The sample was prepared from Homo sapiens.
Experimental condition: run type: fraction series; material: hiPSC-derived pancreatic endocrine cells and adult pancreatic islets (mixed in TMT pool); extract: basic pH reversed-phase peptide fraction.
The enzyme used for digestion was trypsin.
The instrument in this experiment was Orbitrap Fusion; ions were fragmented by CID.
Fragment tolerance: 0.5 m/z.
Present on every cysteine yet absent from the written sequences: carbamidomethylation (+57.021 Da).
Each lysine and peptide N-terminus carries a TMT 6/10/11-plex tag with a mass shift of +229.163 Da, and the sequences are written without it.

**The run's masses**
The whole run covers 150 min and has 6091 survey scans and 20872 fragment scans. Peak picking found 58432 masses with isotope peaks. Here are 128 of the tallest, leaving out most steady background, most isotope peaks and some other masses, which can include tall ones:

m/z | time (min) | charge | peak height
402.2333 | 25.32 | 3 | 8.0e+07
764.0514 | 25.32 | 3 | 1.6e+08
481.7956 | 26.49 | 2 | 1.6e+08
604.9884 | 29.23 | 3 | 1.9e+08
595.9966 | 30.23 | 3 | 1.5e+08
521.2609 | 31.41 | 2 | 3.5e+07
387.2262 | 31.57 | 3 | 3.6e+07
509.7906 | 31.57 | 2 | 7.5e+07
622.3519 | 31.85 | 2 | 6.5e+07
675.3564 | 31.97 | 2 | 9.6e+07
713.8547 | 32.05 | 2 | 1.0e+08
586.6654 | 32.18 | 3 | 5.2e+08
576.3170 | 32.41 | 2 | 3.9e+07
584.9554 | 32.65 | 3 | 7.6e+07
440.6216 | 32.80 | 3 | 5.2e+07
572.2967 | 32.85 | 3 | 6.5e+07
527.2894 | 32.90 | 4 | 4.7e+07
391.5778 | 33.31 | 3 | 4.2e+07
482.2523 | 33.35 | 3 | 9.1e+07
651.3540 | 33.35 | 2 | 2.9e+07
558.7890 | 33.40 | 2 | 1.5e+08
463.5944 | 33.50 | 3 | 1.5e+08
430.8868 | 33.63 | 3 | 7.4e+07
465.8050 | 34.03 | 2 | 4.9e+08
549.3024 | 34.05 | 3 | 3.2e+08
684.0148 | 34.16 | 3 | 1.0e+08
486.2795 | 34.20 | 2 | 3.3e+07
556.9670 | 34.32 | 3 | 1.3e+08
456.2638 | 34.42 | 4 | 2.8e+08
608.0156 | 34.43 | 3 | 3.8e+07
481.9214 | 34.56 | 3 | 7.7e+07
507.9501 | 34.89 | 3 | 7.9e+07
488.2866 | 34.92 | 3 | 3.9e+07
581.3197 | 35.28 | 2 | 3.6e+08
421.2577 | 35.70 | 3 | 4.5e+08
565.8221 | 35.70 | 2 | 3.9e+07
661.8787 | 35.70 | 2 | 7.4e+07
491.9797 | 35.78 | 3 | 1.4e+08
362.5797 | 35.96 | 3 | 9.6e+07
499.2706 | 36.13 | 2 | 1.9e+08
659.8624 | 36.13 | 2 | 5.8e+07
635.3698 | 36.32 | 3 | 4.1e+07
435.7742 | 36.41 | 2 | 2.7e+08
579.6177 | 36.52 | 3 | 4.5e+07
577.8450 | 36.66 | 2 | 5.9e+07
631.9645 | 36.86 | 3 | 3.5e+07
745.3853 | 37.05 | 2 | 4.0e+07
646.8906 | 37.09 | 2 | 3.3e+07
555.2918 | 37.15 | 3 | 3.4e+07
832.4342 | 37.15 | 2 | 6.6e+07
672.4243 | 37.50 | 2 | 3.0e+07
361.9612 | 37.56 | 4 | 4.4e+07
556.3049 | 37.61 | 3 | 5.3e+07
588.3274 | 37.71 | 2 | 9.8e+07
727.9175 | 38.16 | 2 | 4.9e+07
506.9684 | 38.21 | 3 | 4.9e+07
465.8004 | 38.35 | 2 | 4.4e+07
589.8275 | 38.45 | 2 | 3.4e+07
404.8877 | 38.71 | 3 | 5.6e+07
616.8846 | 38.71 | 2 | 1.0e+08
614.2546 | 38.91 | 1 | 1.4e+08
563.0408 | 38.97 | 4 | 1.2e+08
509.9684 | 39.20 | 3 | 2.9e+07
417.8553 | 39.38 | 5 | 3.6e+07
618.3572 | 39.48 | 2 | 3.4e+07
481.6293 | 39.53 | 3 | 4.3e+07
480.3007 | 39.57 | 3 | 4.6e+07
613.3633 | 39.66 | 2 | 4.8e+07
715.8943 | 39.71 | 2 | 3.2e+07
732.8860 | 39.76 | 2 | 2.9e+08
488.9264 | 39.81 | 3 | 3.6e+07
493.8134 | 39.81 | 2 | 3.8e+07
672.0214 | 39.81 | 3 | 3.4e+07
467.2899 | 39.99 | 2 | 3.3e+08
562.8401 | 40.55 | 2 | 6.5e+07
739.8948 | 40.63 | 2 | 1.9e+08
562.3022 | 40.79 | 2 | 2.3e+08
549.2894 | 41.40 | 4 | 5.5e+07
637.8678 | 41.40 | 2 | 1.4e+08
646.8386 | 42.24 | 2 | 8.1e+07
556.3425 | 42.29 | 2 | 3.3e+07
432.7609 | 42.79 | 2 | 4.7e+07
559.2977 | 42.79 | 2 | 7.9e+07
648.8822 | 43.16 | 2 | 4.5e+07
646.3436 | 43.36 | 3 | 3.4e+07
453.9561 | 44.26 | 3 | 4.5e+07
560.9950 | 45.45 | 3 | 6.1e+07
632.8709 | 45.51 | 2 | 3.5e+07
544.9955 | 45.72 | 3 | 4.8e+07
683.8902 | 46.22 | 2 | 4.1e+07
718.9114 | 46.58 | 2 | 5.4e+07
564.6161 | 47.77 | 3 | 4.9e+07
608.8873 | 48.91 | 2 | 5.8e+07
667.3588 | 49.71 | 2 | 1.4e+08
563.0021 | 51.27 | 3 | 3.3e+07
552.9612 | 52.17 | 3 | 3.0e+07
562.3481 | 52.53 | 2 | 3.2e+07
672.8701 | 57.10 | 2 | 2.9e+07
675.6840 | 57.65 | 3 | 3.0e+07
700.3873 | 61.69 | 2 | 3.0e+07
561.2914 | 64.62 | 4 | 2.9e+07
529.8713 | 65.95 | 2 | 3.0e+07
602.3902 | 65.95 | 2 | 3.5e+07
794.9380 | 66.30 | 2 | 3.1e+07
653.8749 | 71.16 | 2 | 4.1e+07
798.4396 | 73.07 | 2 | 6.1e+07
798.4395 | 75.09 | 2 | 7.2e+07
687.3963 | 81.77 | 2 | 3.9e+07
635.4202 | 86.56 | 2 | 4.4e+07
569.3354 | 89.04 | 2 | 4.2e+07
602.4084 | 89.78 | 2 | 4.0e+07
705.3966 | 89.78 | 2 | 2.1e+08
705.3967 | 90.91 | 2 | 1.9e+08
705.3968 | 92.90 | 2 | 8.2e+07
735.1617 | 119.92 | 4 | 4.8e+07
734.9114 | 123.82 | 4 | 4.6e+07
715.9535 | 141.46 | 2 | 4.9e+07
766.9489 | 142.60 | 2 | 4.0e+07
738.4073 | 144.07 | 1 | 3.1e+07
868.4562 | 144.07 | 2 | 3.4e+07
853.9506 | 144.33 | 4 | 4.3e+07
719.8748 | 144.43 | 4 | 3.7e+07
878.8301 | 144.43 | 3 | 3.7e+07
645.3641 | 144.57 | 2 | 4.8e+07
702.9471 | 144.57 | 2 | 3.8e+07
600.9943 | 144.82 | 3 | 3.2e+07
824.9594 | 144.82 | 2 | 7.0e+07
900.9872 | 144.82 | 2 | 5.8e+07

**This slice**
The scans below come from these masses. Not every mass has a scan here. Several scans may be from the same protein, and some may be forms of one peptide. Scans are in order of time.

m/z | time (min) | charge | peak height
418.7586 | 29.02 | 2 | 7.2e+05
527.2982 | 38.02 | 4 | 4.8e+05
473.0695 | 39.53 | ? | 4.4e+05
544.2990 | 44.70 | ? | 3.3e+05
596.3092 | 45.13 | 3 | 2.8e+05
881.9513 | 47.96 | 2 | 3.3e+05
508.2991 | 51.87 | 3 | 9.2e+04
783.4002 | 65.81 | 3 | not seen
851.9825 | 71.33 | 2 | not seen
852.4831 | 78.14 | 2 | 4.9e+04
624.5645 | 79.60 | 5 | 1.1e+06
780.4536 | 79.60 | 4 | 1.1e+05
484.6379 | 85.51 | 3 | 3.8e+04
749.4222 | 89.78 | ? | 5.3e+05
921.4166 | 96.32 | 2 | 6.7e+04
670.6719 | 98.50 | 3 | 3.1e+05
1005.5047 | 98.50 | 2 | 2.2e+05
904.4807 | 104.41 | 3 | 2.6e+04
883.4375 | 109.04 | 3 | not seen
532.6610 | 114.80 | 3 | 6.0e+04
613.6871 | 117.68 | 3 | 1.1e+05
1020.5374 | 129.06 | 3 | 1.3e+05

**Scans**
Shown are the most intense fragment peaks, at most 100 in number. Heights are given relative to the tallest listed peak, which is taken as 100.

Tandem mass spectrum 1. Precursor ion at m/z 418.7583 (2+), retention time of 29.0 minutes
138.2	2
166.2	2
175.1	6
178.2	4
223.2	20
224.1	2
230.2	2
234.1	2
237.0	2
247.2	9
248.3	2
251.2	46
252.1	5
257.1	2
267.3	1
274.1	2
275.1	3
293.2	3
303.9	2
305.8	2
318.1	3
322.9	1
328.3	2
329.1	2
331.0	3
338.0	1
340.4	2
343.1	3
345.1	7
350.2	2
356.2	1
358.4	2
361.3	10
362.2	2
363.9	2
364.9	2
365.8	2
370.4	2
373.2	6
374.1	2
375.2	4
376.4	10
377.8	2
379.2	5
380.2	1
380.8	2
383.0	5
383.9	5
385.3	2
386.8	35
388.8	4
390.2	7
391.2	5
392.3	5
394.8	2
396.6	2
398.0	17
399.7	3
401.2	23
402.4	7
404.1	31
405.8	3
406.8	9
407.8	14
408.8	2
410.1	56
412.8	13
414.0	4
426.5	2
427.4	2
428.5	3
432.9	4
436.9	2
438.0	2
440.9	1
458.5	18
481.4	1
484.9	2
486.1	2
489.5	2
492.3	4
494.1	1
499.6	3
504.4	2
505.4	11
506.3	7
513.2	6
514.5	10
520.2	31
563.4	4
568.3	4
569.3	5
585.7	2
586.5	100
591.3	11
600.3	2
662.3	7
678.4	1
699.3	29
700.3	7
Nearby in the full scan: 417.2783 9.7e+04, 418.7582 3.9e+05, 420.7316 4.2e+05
Explained peaks: none made
What it could be: unknown

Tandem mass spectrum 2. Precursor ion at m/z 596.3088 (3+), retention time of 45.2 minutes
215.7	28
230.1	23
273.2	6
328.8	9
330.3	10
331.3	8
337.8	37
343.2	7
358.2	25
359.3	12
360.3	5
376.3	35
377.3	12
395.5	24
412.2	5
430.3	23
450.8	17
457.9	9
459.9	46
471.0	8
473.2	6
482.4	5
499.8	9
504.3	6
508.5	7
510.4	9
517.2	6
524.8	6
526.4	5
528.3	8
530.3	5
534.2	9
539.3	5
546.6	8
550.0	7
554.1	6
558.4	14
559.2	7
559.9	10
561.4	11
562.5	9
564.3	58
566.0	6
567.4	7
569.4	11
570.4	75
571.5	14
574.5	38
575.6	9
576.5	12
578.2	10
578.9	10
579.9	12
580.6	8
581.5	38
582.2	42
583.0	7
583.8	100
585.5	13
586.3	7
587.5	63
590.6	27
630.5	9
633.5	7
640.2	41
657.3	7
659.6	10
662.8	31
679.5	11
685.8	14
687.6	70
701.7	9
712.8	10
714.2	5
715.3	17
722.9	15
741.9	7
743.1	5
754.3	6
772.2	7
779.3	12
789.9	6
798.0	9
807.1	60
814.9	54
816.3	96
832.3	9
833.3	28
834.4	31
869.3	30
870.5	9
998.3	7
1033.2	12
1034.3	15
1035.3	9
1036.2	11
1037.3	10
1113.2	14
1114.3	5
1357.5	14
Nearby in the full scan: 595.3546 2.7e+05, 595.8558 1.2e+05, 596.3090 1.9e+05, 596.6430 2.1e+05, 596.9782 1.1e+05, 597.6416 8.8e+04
Explained peaks:
* 273.2 = y4++
* 337.8 = y5++ +E
* 395.5 = y6++ +D
* 459.9 = y7++ +E
* 1033.2 = y8 +D
* 517.2 = y8++
* 574.5 = y9++ +N
* 722.9 = y12++ +SPL
* 482.4 = y12+++
* 343.2 = b1 +L
* 640.2 = b4 +SPL
* 754.3 = b5 +N
* 869.3 = b6 +D
* 998.3 = b7 +E
* 499.8 = b7++
* 807.1 = b12++
* 528.3 = y4-NH3
* 657.3 = y5-NH3
* 450.8 = y7-H2O++
* 798.0 = b12-H2O++
* 215.7 = y3++ or b2++
* 430.3 = y3 or b2
* 679.5 = y11++ or b10++
* 1357.5 = y11 or b10
* 590.6 = p-H2O+++
What it could be:
  LSPLNDEDEDVRR [secure]

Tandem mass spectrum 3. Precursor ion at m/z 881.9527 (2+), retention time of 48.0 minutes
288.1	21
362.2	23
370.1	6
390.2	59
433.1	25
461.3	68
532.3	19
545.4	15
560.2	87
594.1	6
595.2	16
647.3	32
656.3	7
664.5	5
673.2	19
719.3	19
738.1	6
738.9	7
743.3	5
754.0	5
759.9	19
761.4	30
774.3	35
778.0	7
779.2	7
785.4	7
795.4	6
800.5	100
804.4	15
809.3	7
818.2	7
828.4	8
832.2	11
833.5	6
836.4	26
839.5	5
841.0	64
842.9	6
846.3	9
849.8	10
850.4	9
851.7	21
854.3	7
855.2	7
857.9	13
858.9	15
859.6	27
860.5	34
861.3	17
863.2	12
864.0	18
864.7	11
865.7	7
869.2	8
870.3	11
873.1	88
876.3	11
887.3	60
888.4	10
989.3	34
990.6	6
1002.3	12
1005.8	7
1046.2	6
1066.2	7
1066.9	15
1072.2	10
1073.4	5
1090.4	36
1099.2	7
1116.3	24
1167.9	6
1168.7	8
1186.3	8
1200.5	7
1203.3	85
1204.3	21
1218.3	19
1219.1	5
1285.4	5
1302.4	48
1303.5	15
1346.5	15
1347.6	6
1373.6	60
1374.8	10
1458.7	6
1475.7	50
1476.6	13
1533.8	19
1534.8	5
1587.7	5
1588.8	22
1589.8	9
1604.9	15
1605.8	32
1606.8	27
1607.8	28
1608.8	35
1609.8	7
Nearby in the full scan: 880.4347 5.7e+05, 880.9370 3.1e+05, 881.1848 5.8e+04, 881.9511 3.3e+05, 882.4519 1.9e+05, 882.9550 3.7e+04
Explained peaks:
* 288.1 = y2 +IR
* 545.4 = y4 +QE
* 673.2 = y5 +Q
* 774.3 = y6 +T
* 887.3 = y7 +L
* 1002.3 = y8 +D
* 1116.3 = y9 +N
* 1203.3 = y10 +S
* 1302.4 = y11 +V
* 1373.6 = y12 +A
* 390.2 = b1 +C
* 461.3 = b2 +A
* 560.2 = b3 +V
* 647.3 = b4 +S
* 761.4 = b5 +N
* 876.3 = b6 +D
* 989.3 = b7 +L
* 1090.4 = b8 +T
* 1218.3 = b9 +Q
* 1346.5 = b10 +Q
* 1475.7 = b11 +E
* 1588.8 = b12 +I
* 656.3 = y5-NH3
* 870.3 = y7-NH3
* 1285.4 = y11-NH3
* 743.3 = b5-H2O
* 1200.5 = b9-H2O
* 1458.7 = b11-NH3
* 362.2 = a1
* 433.1 = a2
* 532.3 = a3
* 873.1 = p-H2O++
* 888.4 = y7 isotope
* 1204.3 = y10 isotope
* 1219.1 = b9 isotope
* 1303.5 = y11 isotope
* 1347.6 = b10 isotope
* 1476.6 = b11 isotope
* 1589.8 = b12 isotope
What it could be:
  CAVSNDLTQQEIR [secure]

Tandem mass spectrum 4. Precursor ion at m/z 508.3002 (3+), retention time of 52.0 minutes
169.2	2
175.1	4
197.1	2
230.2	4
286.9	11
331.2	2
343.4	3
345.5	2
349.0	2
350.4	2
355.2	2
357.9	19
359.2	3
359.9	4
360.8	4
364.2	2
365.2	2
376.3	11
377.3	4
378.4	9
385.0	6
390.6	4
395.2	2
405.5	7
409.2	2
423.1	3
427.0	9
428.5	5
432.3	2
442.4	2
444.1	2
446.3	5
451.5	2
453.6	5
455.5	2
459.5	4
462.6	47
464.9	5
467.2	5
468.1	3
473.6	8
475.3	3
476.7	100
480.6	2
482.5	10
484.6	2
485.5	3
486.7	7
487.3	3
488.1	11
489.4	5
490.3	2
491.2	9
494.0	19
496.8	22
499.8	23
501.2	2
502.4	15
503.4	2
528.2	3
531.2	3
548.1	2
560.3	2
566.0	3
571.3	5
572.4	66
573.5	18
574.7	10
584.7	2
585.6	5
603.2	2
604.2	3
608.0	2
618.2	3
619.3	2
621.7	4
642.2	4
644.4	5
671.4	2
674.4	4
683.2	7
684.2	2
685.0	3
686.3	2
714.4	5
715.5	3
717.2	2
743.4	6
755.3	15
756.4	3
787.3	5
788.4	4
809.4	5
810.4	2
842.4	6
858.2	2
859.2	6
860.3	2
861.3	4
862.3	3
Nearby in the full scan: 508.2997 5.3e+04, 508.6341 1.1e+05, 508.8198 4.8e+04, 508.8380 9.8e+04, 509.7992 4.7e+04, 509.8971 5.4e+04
Explained peaks:
* 376.3 = y1 +K
* 572.4 = y3 +PV
* 286.9 = y3++
* 671.4 = y4 +V
* 343.4 = b1 +L
* 755.3 = b4 +CDH
* 378.4 = b4++
* 427.0 = b5++ +P
* 476.7 = b6++ +V
* 377.3 = y1 isotope
* 573.5 = y3 isotope
* 756.4 = b4 isotope
What it could be:
  LCDHPVPVK [favoured]

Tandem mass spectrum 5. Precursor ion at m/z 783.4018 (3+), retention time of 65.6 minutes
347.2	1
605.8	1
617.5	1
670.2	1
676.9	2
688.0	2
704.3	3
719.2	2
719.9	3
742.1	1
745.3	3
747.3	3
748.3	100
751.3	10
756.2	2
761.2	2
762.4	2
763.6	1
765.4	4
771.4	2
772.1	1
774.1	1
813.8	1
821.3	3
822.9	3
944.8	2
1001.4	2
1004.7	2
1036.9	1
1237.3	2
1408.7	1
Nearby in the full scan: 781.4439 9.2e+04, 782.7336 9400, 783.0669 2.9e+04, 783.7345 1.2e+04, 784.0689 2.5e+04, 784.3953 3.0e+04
Explained peaks:
* 822.9 = y16++
* 704.3 = b5
What it could be:
  SQATSPGQTNGDSSLEVLATR [probable]

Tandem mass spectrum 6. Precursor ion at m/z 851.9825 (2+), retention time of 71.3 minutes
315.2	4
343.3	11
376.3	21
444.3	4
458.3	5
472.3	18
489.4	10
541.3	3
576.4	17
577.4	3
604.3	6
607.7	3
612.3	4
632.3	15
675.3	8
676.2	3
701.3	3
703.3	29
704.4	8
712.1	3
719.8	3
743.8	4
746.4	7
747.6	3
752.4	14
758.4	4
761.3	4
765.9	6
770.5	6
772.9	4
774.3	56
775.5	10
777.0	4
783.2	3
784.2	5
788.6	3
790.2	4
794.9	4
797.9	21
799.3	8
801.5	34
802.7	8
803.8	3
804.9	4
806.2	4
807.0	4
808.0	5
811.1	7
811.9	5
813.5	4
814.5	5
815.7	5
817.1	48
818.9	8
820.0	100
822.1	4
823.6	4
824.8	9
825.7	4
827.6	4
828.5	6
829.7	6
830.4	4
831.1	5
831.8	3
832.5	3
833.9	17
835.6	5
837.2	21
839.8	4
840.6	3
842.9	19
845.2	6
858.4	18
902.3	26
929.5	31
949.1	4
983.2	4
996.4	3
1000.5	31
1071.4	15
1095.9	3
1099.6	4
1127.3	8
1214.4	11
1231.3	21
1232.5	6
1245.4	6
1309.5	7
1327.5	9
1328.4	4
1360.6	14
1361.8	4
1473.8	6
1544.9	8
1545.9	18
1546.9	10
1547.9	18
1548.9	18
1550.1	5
Explained peaks:
* 376.3 = y1 +K
* 489.4 = y2 +L
* 576.4 = y3 +S
* 801.5 = y5 +PQ
* 858.4 = y6 +G
* 929.5 = y7 +A
* 1000.5 = y8 +A
* 1071.4 = y9 +A
* 1231.3 = y10 +C
* 1360.6 = y11 +E
* 343.3 = b1 +L
* 472.3 = b2 +E
* 632.3 = b3 +C
* 703.3 = b4 +A
* 774.3 = b5 +A
* 845.2 = b6 +A
* 902.3 = b7 +G
* 1127.3 = b9 +PQ
* 1214.4 = b10 +S
* 1327.5 = b11 +L
* 315.2 = a1
* 444.3 = a2
* 604.3 = a3
* 675.3 = a4
* 746.4 = a5
* 842.9 = p-H2O++
* 577.4 = y3 isotope
* 775.5 = b5 isotope
* 1232.5 = y10 isotope
* 1328.4 = b11 isotope
What it could be:
  LECAAAGPQSLK [secure]

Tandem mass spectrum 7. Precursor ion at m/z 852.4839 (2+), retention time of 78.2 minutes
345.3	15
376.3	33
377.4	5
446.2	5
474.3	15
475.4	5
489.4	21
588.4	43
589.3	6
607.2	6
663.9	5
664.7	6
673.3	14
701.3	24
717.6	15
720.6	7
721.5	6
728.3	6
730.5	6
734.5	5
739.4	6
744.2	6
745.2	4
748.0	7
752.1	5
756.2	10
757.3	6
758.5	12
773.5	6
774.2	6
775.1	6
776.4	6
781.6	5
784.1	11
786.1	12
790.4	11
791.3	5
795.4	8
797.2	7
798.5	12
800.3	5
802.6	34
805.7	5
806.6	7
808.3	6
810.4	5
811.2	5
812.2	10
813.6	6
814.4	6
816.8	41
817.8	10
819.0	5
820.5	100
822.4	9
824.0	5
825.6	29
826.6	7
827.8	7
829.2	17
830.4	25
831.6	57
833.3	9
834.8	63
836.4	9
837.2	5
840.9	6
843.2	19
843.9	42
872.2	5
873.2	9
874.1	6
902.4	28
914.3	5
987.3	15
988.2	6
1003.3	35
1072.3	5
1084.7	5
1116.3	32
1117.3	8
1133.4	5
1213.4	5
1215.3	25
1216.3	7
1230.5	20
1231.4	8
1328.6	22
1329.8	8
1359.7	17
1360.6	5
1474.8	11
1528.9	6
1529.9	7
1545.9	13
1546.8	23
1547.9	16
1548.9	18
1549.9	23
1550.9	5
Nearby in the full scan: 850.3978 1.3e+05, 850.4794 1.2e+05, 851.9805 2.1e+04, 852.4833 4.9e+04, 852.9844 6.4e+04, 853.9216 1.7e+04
Explained peaks:
* 376.3 = y1 +K
* 489.4 = y2 +L
* 588.4 = y3 +V
* 717.6 = y4 +E
* 831.6 = y5 +N
* 902.4 = y6 +A
* 1003.3 = y7 +T
* 1230.5 = y9 +NL
* 1359.7 = y10 +E
* 345.3 = b1 +D
* 474.3 = b2 +E
* 701.3 = b4 +NL
* 802.6 = b5 +T
* 873.2 = b6 +A
* 987.3 = b7 +N
* 1215.3 = b9 +EV
* 1328.6 = b10 +L
* 446.2 = a2
* 673.3 = a4
* 1116.3 = b8 or y8
* 843.2 = p-H2O++
* 377.4 = y1 isotope
* 475.4 = b2 isotope
* 589.3 = y3 isotope
* 874.1 = b6 isotope
* 988.2 = b7 isotope
* 1216.3 = b9 isotope
* 1231.4 = y9 isotope
* 1360.6 = y10 isotope
What it could be:
  DENLTANEVLK [secure]

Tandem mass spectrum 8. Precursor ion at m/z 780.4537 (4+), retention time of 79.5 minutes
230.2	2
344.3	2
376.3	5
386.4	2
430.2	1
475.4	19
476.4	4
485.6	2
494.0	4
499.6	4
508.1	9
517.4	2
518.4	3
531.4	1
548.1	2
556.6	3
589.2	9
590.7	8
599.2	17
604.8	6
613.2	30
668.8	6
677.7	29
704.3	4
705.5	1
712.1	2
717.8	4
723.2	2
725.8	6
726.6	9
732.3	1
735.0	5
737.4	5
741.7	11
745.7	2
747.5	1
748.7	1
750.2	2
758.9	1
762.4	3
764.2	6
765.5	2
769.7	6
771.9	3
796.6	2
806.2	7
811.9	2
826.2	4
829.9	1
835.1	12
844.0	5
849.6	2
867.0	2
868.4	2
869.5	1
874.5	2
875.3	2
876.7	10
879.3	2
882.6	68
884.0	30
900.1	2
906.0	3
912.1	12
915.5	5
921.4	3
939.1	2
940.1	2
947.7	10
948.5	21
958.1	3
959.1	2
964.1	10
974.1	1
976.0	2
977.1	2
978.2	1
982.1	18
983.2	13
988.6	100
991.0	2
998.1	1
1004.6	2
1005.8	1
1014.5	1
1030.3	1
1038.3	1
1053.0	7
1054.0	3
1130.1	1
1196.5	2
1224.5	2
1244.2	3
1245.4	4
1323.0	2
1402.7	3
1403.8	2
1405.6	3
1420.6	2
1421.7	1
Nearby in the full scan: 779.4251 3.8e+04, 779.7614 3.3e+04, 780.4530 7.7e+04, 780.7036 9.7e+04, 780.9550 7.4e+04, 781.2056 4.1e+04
Explained peaks:
* 376.3 = y1 +K
* 475.4 = y2 +V
* 704.3 = y4 +ND
* 677.7 = y7++ +EYK
* 735.0 = y8++ +D
* 835.1 = y10++ +VT
* 1053.0 = y14++
* 912.1 = y18+++
* 386.4 = b1 +R
* 508.1 = b5++
* 882.6 = b17+++
* 613.2 = b7++ or y6++
* 947.7 = y12++ or b13++
* 476.4 = y2 isotope
* 705.5 = y4 isotope
What it could be:
  RSPSKPLPEVTDEYKNDVK [secure]

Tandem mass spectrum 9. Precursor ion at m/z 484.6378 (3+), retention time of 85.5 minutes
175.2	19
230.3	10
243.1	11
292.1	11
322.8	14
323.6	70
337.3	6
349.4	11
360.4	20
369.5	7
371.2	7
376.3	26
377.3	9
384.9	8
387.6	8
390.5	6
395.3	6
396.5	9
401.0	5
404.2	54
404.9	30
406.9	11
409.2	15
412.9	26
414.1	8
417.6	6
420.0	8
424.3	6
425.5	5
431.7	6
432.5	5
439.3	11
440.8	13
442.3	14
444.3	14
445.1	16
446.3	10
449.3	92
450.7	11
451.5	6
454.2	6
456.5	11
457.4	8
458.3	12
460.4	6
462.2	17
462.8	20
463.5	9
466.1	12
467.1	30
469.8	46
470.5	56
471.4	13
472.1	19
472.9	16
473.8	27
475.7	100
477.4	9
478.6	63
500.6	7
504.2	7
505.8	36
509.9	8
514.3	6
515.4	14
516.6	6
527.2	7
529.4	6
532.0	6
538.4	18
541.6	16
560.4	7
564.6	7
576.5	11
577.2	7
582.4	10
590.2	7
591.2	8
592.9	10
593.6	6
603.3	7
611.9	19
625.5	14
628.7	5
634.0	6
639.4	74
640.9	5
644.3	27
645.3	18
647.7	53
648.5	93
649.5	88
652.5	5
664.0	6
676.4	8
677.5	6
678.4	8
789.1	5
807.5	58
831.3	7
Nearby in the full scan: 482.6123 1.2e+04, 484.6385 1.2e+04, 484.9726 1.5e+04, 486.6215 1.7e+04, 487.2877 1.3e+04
Explained peaks:
* 175.2 = y1 +R
* 323.6 = y3++ +IK
* 538.4 = y7++
* 678.4 = b4
* 807.5 = b5 +E
* 404.2 = b5++
* 639.4 = b7++ +IK
* 515.4 = y2-NH3
* 460.4 = b2-H2O
* 516.6 = y2-NH3 isotope
What it could be:
  FTLSEIKR [secure]

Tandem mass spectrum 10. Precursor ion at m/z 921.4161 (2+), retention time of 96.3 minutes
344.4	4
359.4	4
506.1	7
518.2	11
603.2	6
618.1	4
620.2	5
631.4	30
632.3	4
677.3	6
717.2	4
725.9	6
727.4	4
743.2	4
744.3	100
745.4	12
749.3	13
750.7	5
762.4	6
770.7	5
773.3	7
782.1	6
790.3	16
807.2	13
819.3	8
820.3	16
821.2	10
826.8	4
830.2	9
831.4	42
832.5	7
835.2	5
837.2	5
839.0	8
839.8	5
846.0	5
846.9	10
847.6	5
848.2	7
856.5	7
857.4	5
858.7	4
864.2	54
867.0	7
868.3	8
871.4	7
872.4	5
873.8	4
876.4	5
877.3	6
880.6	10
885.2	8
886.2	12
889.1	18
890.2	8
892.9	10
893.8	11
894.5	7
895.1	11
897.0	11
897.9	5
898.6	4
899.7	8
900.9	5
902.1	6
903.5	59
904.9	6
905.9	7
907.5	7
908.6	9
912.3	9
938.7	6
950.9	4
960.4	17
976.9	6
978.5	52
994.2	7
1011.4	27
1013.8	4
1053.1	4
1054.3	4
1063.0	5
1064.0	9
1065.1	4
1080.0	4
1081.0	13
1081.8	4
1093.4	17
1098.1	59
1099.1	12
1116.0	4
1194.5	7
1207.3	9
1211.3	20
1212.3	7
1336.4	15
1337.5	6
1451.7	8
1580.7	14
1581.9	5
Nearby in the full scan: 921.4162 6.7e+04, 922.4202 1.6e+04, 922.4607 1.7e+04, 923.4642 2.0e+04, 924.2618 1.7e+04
Explained peaks:
* 506.1 = y4
* 749.3 = y6 +NE
* 864.2 = y7 +D
* 1011.4 = y8 +F
* 1098.1 = y9 +S
* 1211.3 = y10 +L
* 518.2 = b3 +NSS
* 631.4 = b4 +L
* 744.3 = b5 +L
* 831.4 = b6 +S
* 978.5 = b7 +F
* 1093.4 = b8 +D
* 1207.3 = b9 +N
* 1336.4 = b10 +E
* 1451.7 = b11 +D
* 1580.7 = b12 +E
* 618.1 = y5-NH3
* 994.2 = y8-NH3
* 727.4 = b5-NH3
* 960.4 = b7-H2O
* 603.2 = a4
* 912.3 = p-H2O++
* 632.3 = b4 isotope
* 745.4 = b5 isotope
* 832.5 = b6 isotope
* 1099.1 = y9 isotope
* 1212.3 = y10 isotope
* 1337.5 = b10 isotope
* 1581.9 = b12 isotope
What it could be:
  NSSLLSFDNEDENE [secure]

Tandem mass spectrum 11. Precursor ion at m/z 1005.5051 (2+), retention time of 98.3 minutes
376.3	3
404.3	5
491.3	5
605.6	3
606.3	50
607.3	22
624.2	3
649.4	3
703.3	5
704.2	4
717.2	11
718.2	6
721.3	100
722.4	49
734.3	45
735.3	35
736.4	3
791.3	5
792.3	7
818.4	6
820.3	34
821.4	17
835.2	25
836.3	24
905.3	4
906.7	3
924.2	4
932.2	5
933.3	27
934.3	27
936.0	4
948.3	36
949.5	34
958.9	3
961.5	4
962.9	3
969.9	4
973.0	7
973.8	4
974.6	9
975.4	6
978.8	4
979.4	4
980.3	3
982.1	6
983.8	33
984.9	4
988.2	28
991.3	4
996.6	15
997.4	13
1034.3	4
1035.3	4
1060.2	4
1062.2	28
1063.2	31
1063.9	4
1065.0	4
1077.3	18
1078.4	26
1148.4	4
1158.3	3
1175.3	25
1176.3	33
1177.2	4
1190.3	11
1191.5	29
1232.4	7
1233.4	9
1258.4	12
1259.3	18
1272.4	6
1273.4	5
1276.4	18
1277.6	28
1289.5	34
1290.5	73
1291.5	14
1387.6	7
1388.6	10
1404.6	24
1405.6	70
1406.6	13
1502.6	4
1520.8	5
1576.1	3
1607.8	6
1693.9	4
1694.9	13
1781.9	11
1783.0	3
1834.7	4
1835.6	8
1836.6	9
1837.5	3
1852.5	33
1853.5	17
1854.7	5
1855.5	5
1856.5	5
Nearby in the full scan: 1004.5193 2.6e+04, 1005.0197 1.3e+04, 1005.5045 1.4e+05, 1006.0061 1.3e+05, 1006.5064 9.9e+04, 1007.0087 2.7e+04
Explained peaks:
* 734.3 = y6
* 835.2 = y7 +T
* 948.3 = y8 +L
* 1077.3 = y9 +E
* 1190.3 = y10 +I
* 1289.5 = y11 +V
* 1404.6 = y12 +D
* 606.3 = b4
* 721.3 = b5 +D
* 820.3 = b6 +V
* 933.3 = b7 +I
* 1062.2 = b8 +E
* 1175.3 = b9 +L
* 1276.4 = b10 +T
* 1835.6 = b15
* 717.2 = y6-NH3
* 1387.6 = y12-NH3
* 1502.6 = y13-NH3
* 1258.4 = b10-H2O
* 792.3 = a6
* 905.3 = a7
* 996.6 = p-H2O++
* 997.4 = p-NH3++
* 607.3 = b4 isotope
* 718.2 = y6-NH3 isotope
* 722.4 = b5 isotope
* 821.4 = b6 isotope
* 1836.6 = b15 isotope
What it could be:
  SSSDDVIELTPSNFNR [secure]

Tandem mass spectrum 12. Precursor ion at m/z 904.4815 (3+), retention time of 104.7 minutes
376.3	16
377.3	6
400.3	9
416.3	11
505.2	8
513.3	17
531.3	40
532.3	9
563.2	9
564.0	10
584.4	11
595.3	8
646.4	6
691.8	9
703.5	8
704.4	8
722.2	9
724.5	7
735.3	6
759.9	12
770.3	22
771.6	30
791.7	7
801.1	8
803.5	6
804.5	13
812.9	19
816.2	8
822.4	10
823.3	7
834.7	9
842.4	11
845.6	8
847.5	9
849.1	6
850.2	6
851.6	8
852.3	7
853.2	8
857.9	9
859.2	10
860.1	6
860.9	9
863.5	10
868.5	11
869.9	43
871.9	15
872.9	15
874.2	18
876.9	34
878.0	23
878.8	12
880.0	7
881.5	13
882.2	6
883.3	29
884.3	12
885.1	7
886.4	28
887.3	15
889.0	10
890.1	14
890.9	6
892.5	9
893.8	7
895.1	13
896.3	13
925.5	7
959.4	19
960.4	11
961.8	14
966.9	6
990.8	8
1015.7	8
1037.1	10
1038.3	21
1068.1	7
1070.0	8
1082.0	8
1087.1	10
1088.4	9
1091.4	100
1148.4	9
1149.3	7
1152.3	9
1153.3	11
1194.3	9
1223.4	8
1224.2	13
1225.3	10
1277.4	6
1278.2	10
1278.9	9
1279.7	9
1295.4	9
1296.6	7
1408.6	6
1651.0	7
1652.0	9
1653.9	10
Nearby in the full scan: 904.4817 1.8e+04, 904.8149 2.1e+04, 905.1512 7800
Explained peaks:
* 376.3 = y1 +K
* 505.2 = y2 +E
* 959.4 = y6
* 851.6 = y12++
* 1091.4 = y16++
* 416.3 = b2 +AD
* 531.3 = b3 +D
* 563.2 = b8++
* 691.8 = b10++ +QE
* 812.9 = b12++ +LQ(deam)
* 876.9 = b13++ +Q
* 925.5 = b14++ +P
* 513.3 = b3-H2O
* 532.3 = b3 isotope
* 960.4 = y6 isotope
What it could be:
  ADDPLRLDQELQ(deam)QPQTQEK [uncertain]
  ADDPLRLDQELQQPQTQ(deam)EK [outside chance]
  ADDPLRLDQELQQ(deam)PQTQEK [outside chance]
Localization is not certain.

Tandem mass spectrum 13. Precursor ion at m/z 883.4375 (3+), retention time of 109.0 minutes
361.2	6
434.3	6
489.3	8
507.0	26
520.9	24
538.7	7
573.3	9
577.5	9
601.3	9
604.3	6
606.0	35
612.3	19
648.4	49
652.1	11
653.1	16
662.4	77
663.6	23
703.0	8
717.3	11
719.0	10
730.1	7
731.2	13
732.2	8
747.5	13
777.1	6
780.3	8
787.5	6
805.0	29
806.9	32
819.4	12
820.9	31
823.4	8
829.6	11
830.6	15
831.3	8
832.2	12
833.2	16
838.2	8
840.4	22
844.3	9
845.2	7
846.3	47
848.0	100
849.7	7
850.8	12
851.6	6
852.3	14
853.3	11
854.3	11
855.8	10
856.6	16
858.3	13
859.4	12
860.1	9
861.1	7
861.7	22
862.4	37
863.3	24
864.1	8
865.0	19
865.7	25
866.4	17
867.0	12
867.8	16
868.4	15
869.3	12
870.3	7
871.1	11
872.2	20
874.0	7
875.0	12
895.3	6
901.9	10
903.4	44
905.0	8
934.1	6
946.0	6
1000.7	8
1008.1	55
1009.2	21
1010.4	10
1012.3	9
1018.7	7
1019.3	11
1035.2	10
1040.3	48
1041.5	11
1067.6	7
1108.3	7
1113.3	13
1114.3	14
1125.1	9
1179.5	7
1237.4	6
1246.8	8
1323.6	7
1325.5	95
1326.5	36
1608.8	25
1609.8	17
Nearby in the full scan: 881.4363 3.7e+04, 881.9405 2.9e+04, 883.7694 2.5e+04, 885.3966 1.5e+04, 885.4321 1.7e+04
Explained peaks:
* 612.3 = y6
* 838.2 = y8 +PE
* 895.3 = y9 +G
* 1008.1 = y10 +P(ox)
* 1325.5 = y13 +P(ox)GF
* 1608.8 = y16 +P(ox)GL
* 805.0 = y16++
* 901.9 = y18++ +GH
* 1108.3 = y22++
* 434.3 = b2 +GF
* 604.3 = b4 +P(ox)G
* 717.3 = b5 +L
* 846.3 = b6 +E
* 903.4 = b7 +G
* 1040.3 = b8 +H
* 520.9 = b8++
* 577.5 = b9++ +P(ox)
* 606.0 = b10++ +G
* 1323.6 = b11 +L
* 662.4 = b11++
* 719.0 = b12++ +P(ox)
* 747.5 = b13++ +G
* 820.9 = b14++ +F
* 1019.3 = b18++
* 1237.4 = b23++
* 868.4 = b15-H2O++
* 1009.2 = y10 isotope
* 1041.5 = b8 isotope
* 1326.5 = y13 isotope
* 1609.8 = y16 isotope
What it could be:
  GFP(ox)GLEGHP(ox)GLP(ox)GFP(ox)GPEGP(ox)P(ox)GPR [outside chance]
  GFP(ox)GLEGHP(ox)GLP(ox)GFP(ox)GPEGPP(ox)GP(ox)R [outside chance]
Localization is not certain.

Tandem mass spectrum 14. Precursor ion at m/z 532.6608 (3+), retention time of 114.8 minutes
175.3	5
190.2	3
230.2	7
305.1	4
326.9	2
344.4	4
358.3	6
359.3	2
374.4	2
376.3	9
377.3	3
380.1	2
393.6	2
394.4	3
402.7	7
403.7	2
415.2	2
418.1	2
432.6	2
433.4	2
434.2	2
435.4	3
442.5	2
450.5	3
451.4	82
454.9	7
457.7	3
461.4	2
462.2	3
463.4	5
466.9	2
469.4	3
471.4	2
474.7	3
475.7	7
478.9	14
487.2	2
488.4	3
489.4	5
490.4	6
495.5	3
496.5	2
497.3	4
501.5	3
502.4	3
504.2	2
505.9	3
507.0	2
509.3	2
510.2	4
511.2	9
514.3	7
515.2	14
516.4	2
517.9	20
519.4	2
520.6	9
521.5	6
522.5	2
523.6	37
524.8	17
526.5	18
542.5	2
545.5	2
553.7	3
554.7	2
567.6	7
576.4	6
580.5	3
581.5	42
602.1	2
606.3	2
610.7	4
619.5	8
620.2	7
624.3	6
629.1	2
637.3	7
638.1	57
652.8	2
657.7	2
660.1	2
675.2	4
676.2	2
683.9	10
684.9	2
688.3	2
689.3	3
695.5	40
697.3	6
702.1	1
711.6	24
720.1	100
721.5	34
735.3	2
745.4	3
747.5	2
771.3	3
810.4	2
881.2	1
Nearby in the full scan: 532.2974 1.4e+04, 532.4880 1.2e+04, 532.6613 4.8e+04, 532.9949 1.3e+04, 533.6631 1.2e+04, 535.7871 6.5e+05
Explained peaks:
* 175.3 = y1 +R
* 435.4 = y3 +IF
* 695.5 = y5 +FL
* 810.4 = y6 +D
* 451.4 = b4++
* 524.8 = b5++ +F
* 581.5 = b6++ +L
* 638.1 = b7++ +I
* 711.6 = b8++ +F
What it could be:
  QKADFLIFR [secure]

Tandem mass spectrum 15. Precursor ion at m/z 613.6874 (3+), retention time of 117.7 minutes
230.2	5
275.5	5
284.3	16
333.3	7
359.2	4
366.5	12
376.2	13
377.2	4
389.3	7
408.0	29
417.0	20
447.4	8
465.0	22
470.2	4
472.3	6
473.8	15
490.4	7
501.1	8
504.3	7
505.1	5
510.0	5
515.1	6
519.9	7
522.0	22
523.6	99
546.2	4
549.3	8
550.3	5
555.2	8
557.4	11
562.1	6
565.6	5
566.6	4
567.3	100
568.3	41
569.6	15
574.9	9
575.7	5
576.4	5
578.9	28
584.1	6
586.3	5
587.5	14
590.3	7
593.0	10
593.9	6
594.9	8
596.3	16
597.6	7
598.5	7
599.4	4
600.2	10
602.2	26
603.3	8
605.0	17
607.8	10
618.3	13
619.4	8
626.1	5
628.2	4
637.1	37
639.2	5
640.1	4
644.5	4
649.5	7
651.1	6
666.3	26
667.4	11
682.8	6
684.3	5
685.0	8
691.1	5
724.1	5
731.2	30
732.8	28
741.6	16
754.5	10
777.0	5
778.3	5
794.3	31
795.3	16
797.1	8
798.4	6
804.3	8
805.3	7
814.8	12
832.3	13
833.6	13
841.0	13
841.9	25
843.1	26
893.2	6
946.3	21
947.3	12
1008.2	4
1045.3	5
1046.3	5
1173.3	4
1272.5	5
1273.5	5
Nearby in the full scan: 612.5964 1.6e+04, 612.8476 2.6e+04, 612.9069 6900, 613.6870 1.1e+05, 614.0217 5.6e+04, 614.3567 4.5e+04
Explained peaks:
* 470.2 = y4
* 567.3 = y5 +P
* 284.3 = y5++
* 666.3 = y6 +V
* 794.3 = y7 +Q
* 504.3 = y9++ +NV
* 555.2 = y10++ +T
* 408.0 = y11+++ +I
* 490.4 = b2 +FL
* 618.3 = b3 +Q
* 731.2 = b4 +I
* 832.3 = b5 +T
* 946.3 = b6 +N
* 473.8 = b6++
* 523.6 = b7++ +V
* 587.5 = b8++ +Q
* 1272.5 = b9 +V
* 637.1 = b9++
* 602.2 = y11-H2O++
* 600.2 = b3-H2O
* 590.3 = a3
* 607.8 = p-H2O+++
* 568.3 = y5 isotope
* 667.4 = y6 isotope
* 795.3 = y7 isotope
* 947.3 = b6 isotope
What it could be:
  FLQITNVQVPHTGR [secure]

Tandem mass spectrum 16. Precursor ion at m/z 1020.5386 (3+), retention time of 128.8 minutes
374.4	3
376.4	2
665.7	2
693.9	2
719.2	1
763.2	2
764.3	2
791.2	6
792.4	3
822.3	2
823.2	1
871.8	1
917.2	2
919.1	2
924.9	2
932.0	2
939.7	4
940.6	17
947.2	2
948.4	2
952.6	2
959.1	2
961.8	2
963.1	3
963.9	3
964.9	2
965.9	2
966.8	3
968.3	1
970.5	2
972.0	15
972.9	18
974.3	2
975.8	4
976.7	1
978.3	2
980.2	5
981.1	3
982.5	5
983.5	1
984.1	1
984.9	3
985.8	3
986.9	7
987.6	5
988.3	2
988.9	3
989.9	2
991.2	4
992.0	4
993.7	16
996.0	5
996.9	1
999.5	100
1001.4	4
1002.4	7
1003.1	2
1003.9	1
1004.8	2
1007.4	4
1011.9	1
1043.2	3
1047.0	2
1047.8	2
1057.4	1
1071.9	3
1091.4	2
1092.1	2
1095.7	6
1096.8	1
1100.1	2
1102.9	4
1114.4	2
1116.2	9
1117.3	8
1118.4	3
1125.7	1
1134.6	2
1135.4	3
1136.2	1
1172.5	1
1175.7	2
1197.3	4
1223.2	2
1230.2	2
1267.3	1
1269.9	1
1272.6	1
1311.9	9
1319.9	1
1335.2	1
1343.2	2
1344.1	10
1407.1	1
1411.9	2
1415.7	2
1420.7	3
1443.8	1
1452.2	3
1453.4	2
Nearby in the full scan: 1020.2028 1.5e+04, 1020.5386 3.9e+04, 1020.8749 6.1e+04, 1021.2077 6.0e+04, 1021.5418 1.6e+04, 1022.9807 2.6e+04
Explained peaks: none made
What it could be: no reliable match

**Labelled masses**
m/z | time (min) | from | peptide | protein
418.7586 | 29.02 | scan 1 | unlabelled | -
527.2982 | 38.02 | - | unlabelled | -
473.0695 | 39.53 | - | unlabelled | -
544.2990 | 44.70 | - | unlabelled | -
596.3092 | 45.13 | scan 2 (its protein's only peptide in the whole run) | LSPLNDEDEDVRR | ABCA1 (rests on one peptide)
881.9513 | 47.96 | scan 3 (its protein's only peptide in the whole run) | CAVSNDLTQQEIR | KSR1 (rests on one peptide)
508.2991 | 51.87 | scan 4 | LCDHPVPVK (uncertain) | HMCN1, if the peptide is right
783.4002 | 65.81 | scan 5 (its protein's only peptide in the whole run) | SQATSPGQTNGDSSLEVLATR | PDLIM2 (rests on one peptide)
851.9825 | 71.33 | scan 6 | LECAAAGPQSLK | FNDC3B
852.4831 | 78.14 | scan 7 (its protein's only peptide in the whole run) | DENLTANEVLK | ASNSD1 (rests on one peptide)
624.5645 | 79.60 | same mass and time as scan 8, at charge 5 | RSPSKPLPEVTDEYKNDVK | SSB
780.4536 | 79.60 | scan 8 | RSPSKPLPEVTDEYKNDVK | SSB
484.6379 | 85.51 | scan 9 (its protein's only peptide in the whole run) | FTLSEIKR | CDK9 (rests on one peptide)
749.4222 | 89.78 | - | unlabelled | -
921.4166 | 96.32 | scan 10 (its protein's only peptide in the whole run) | NSSLLSFDNEDENE | KIAA1143 (rests on one peptide)
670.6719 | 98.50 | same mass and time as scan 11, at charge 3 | SSSDDVIELTPSNFNR | PDIA6
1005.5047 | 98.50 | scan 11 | SSSDDVIELTPSNFNR | PDIA6
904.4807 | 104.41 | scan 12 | ADDPLRLDQELQ(deam)QPQTQEK (site uncertain) | TP53BP1
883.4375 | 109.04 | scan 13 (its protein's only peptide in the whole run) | GFP(ox)GLEGHP(ox)GLP(ox)GFP(ox)GPEGP(ox)P(ox)GPR (only a guess) | COL4A5, if the peptide is right (rests on one peptide)
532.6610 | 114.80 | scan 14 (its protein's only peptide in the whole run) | QKADFLIFR | KIAA0319L (rests on one peptide)
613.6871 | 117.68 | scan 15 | FLQITNVQVPHTGR | HMCN1
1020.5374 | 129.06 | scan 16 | unlabelled | -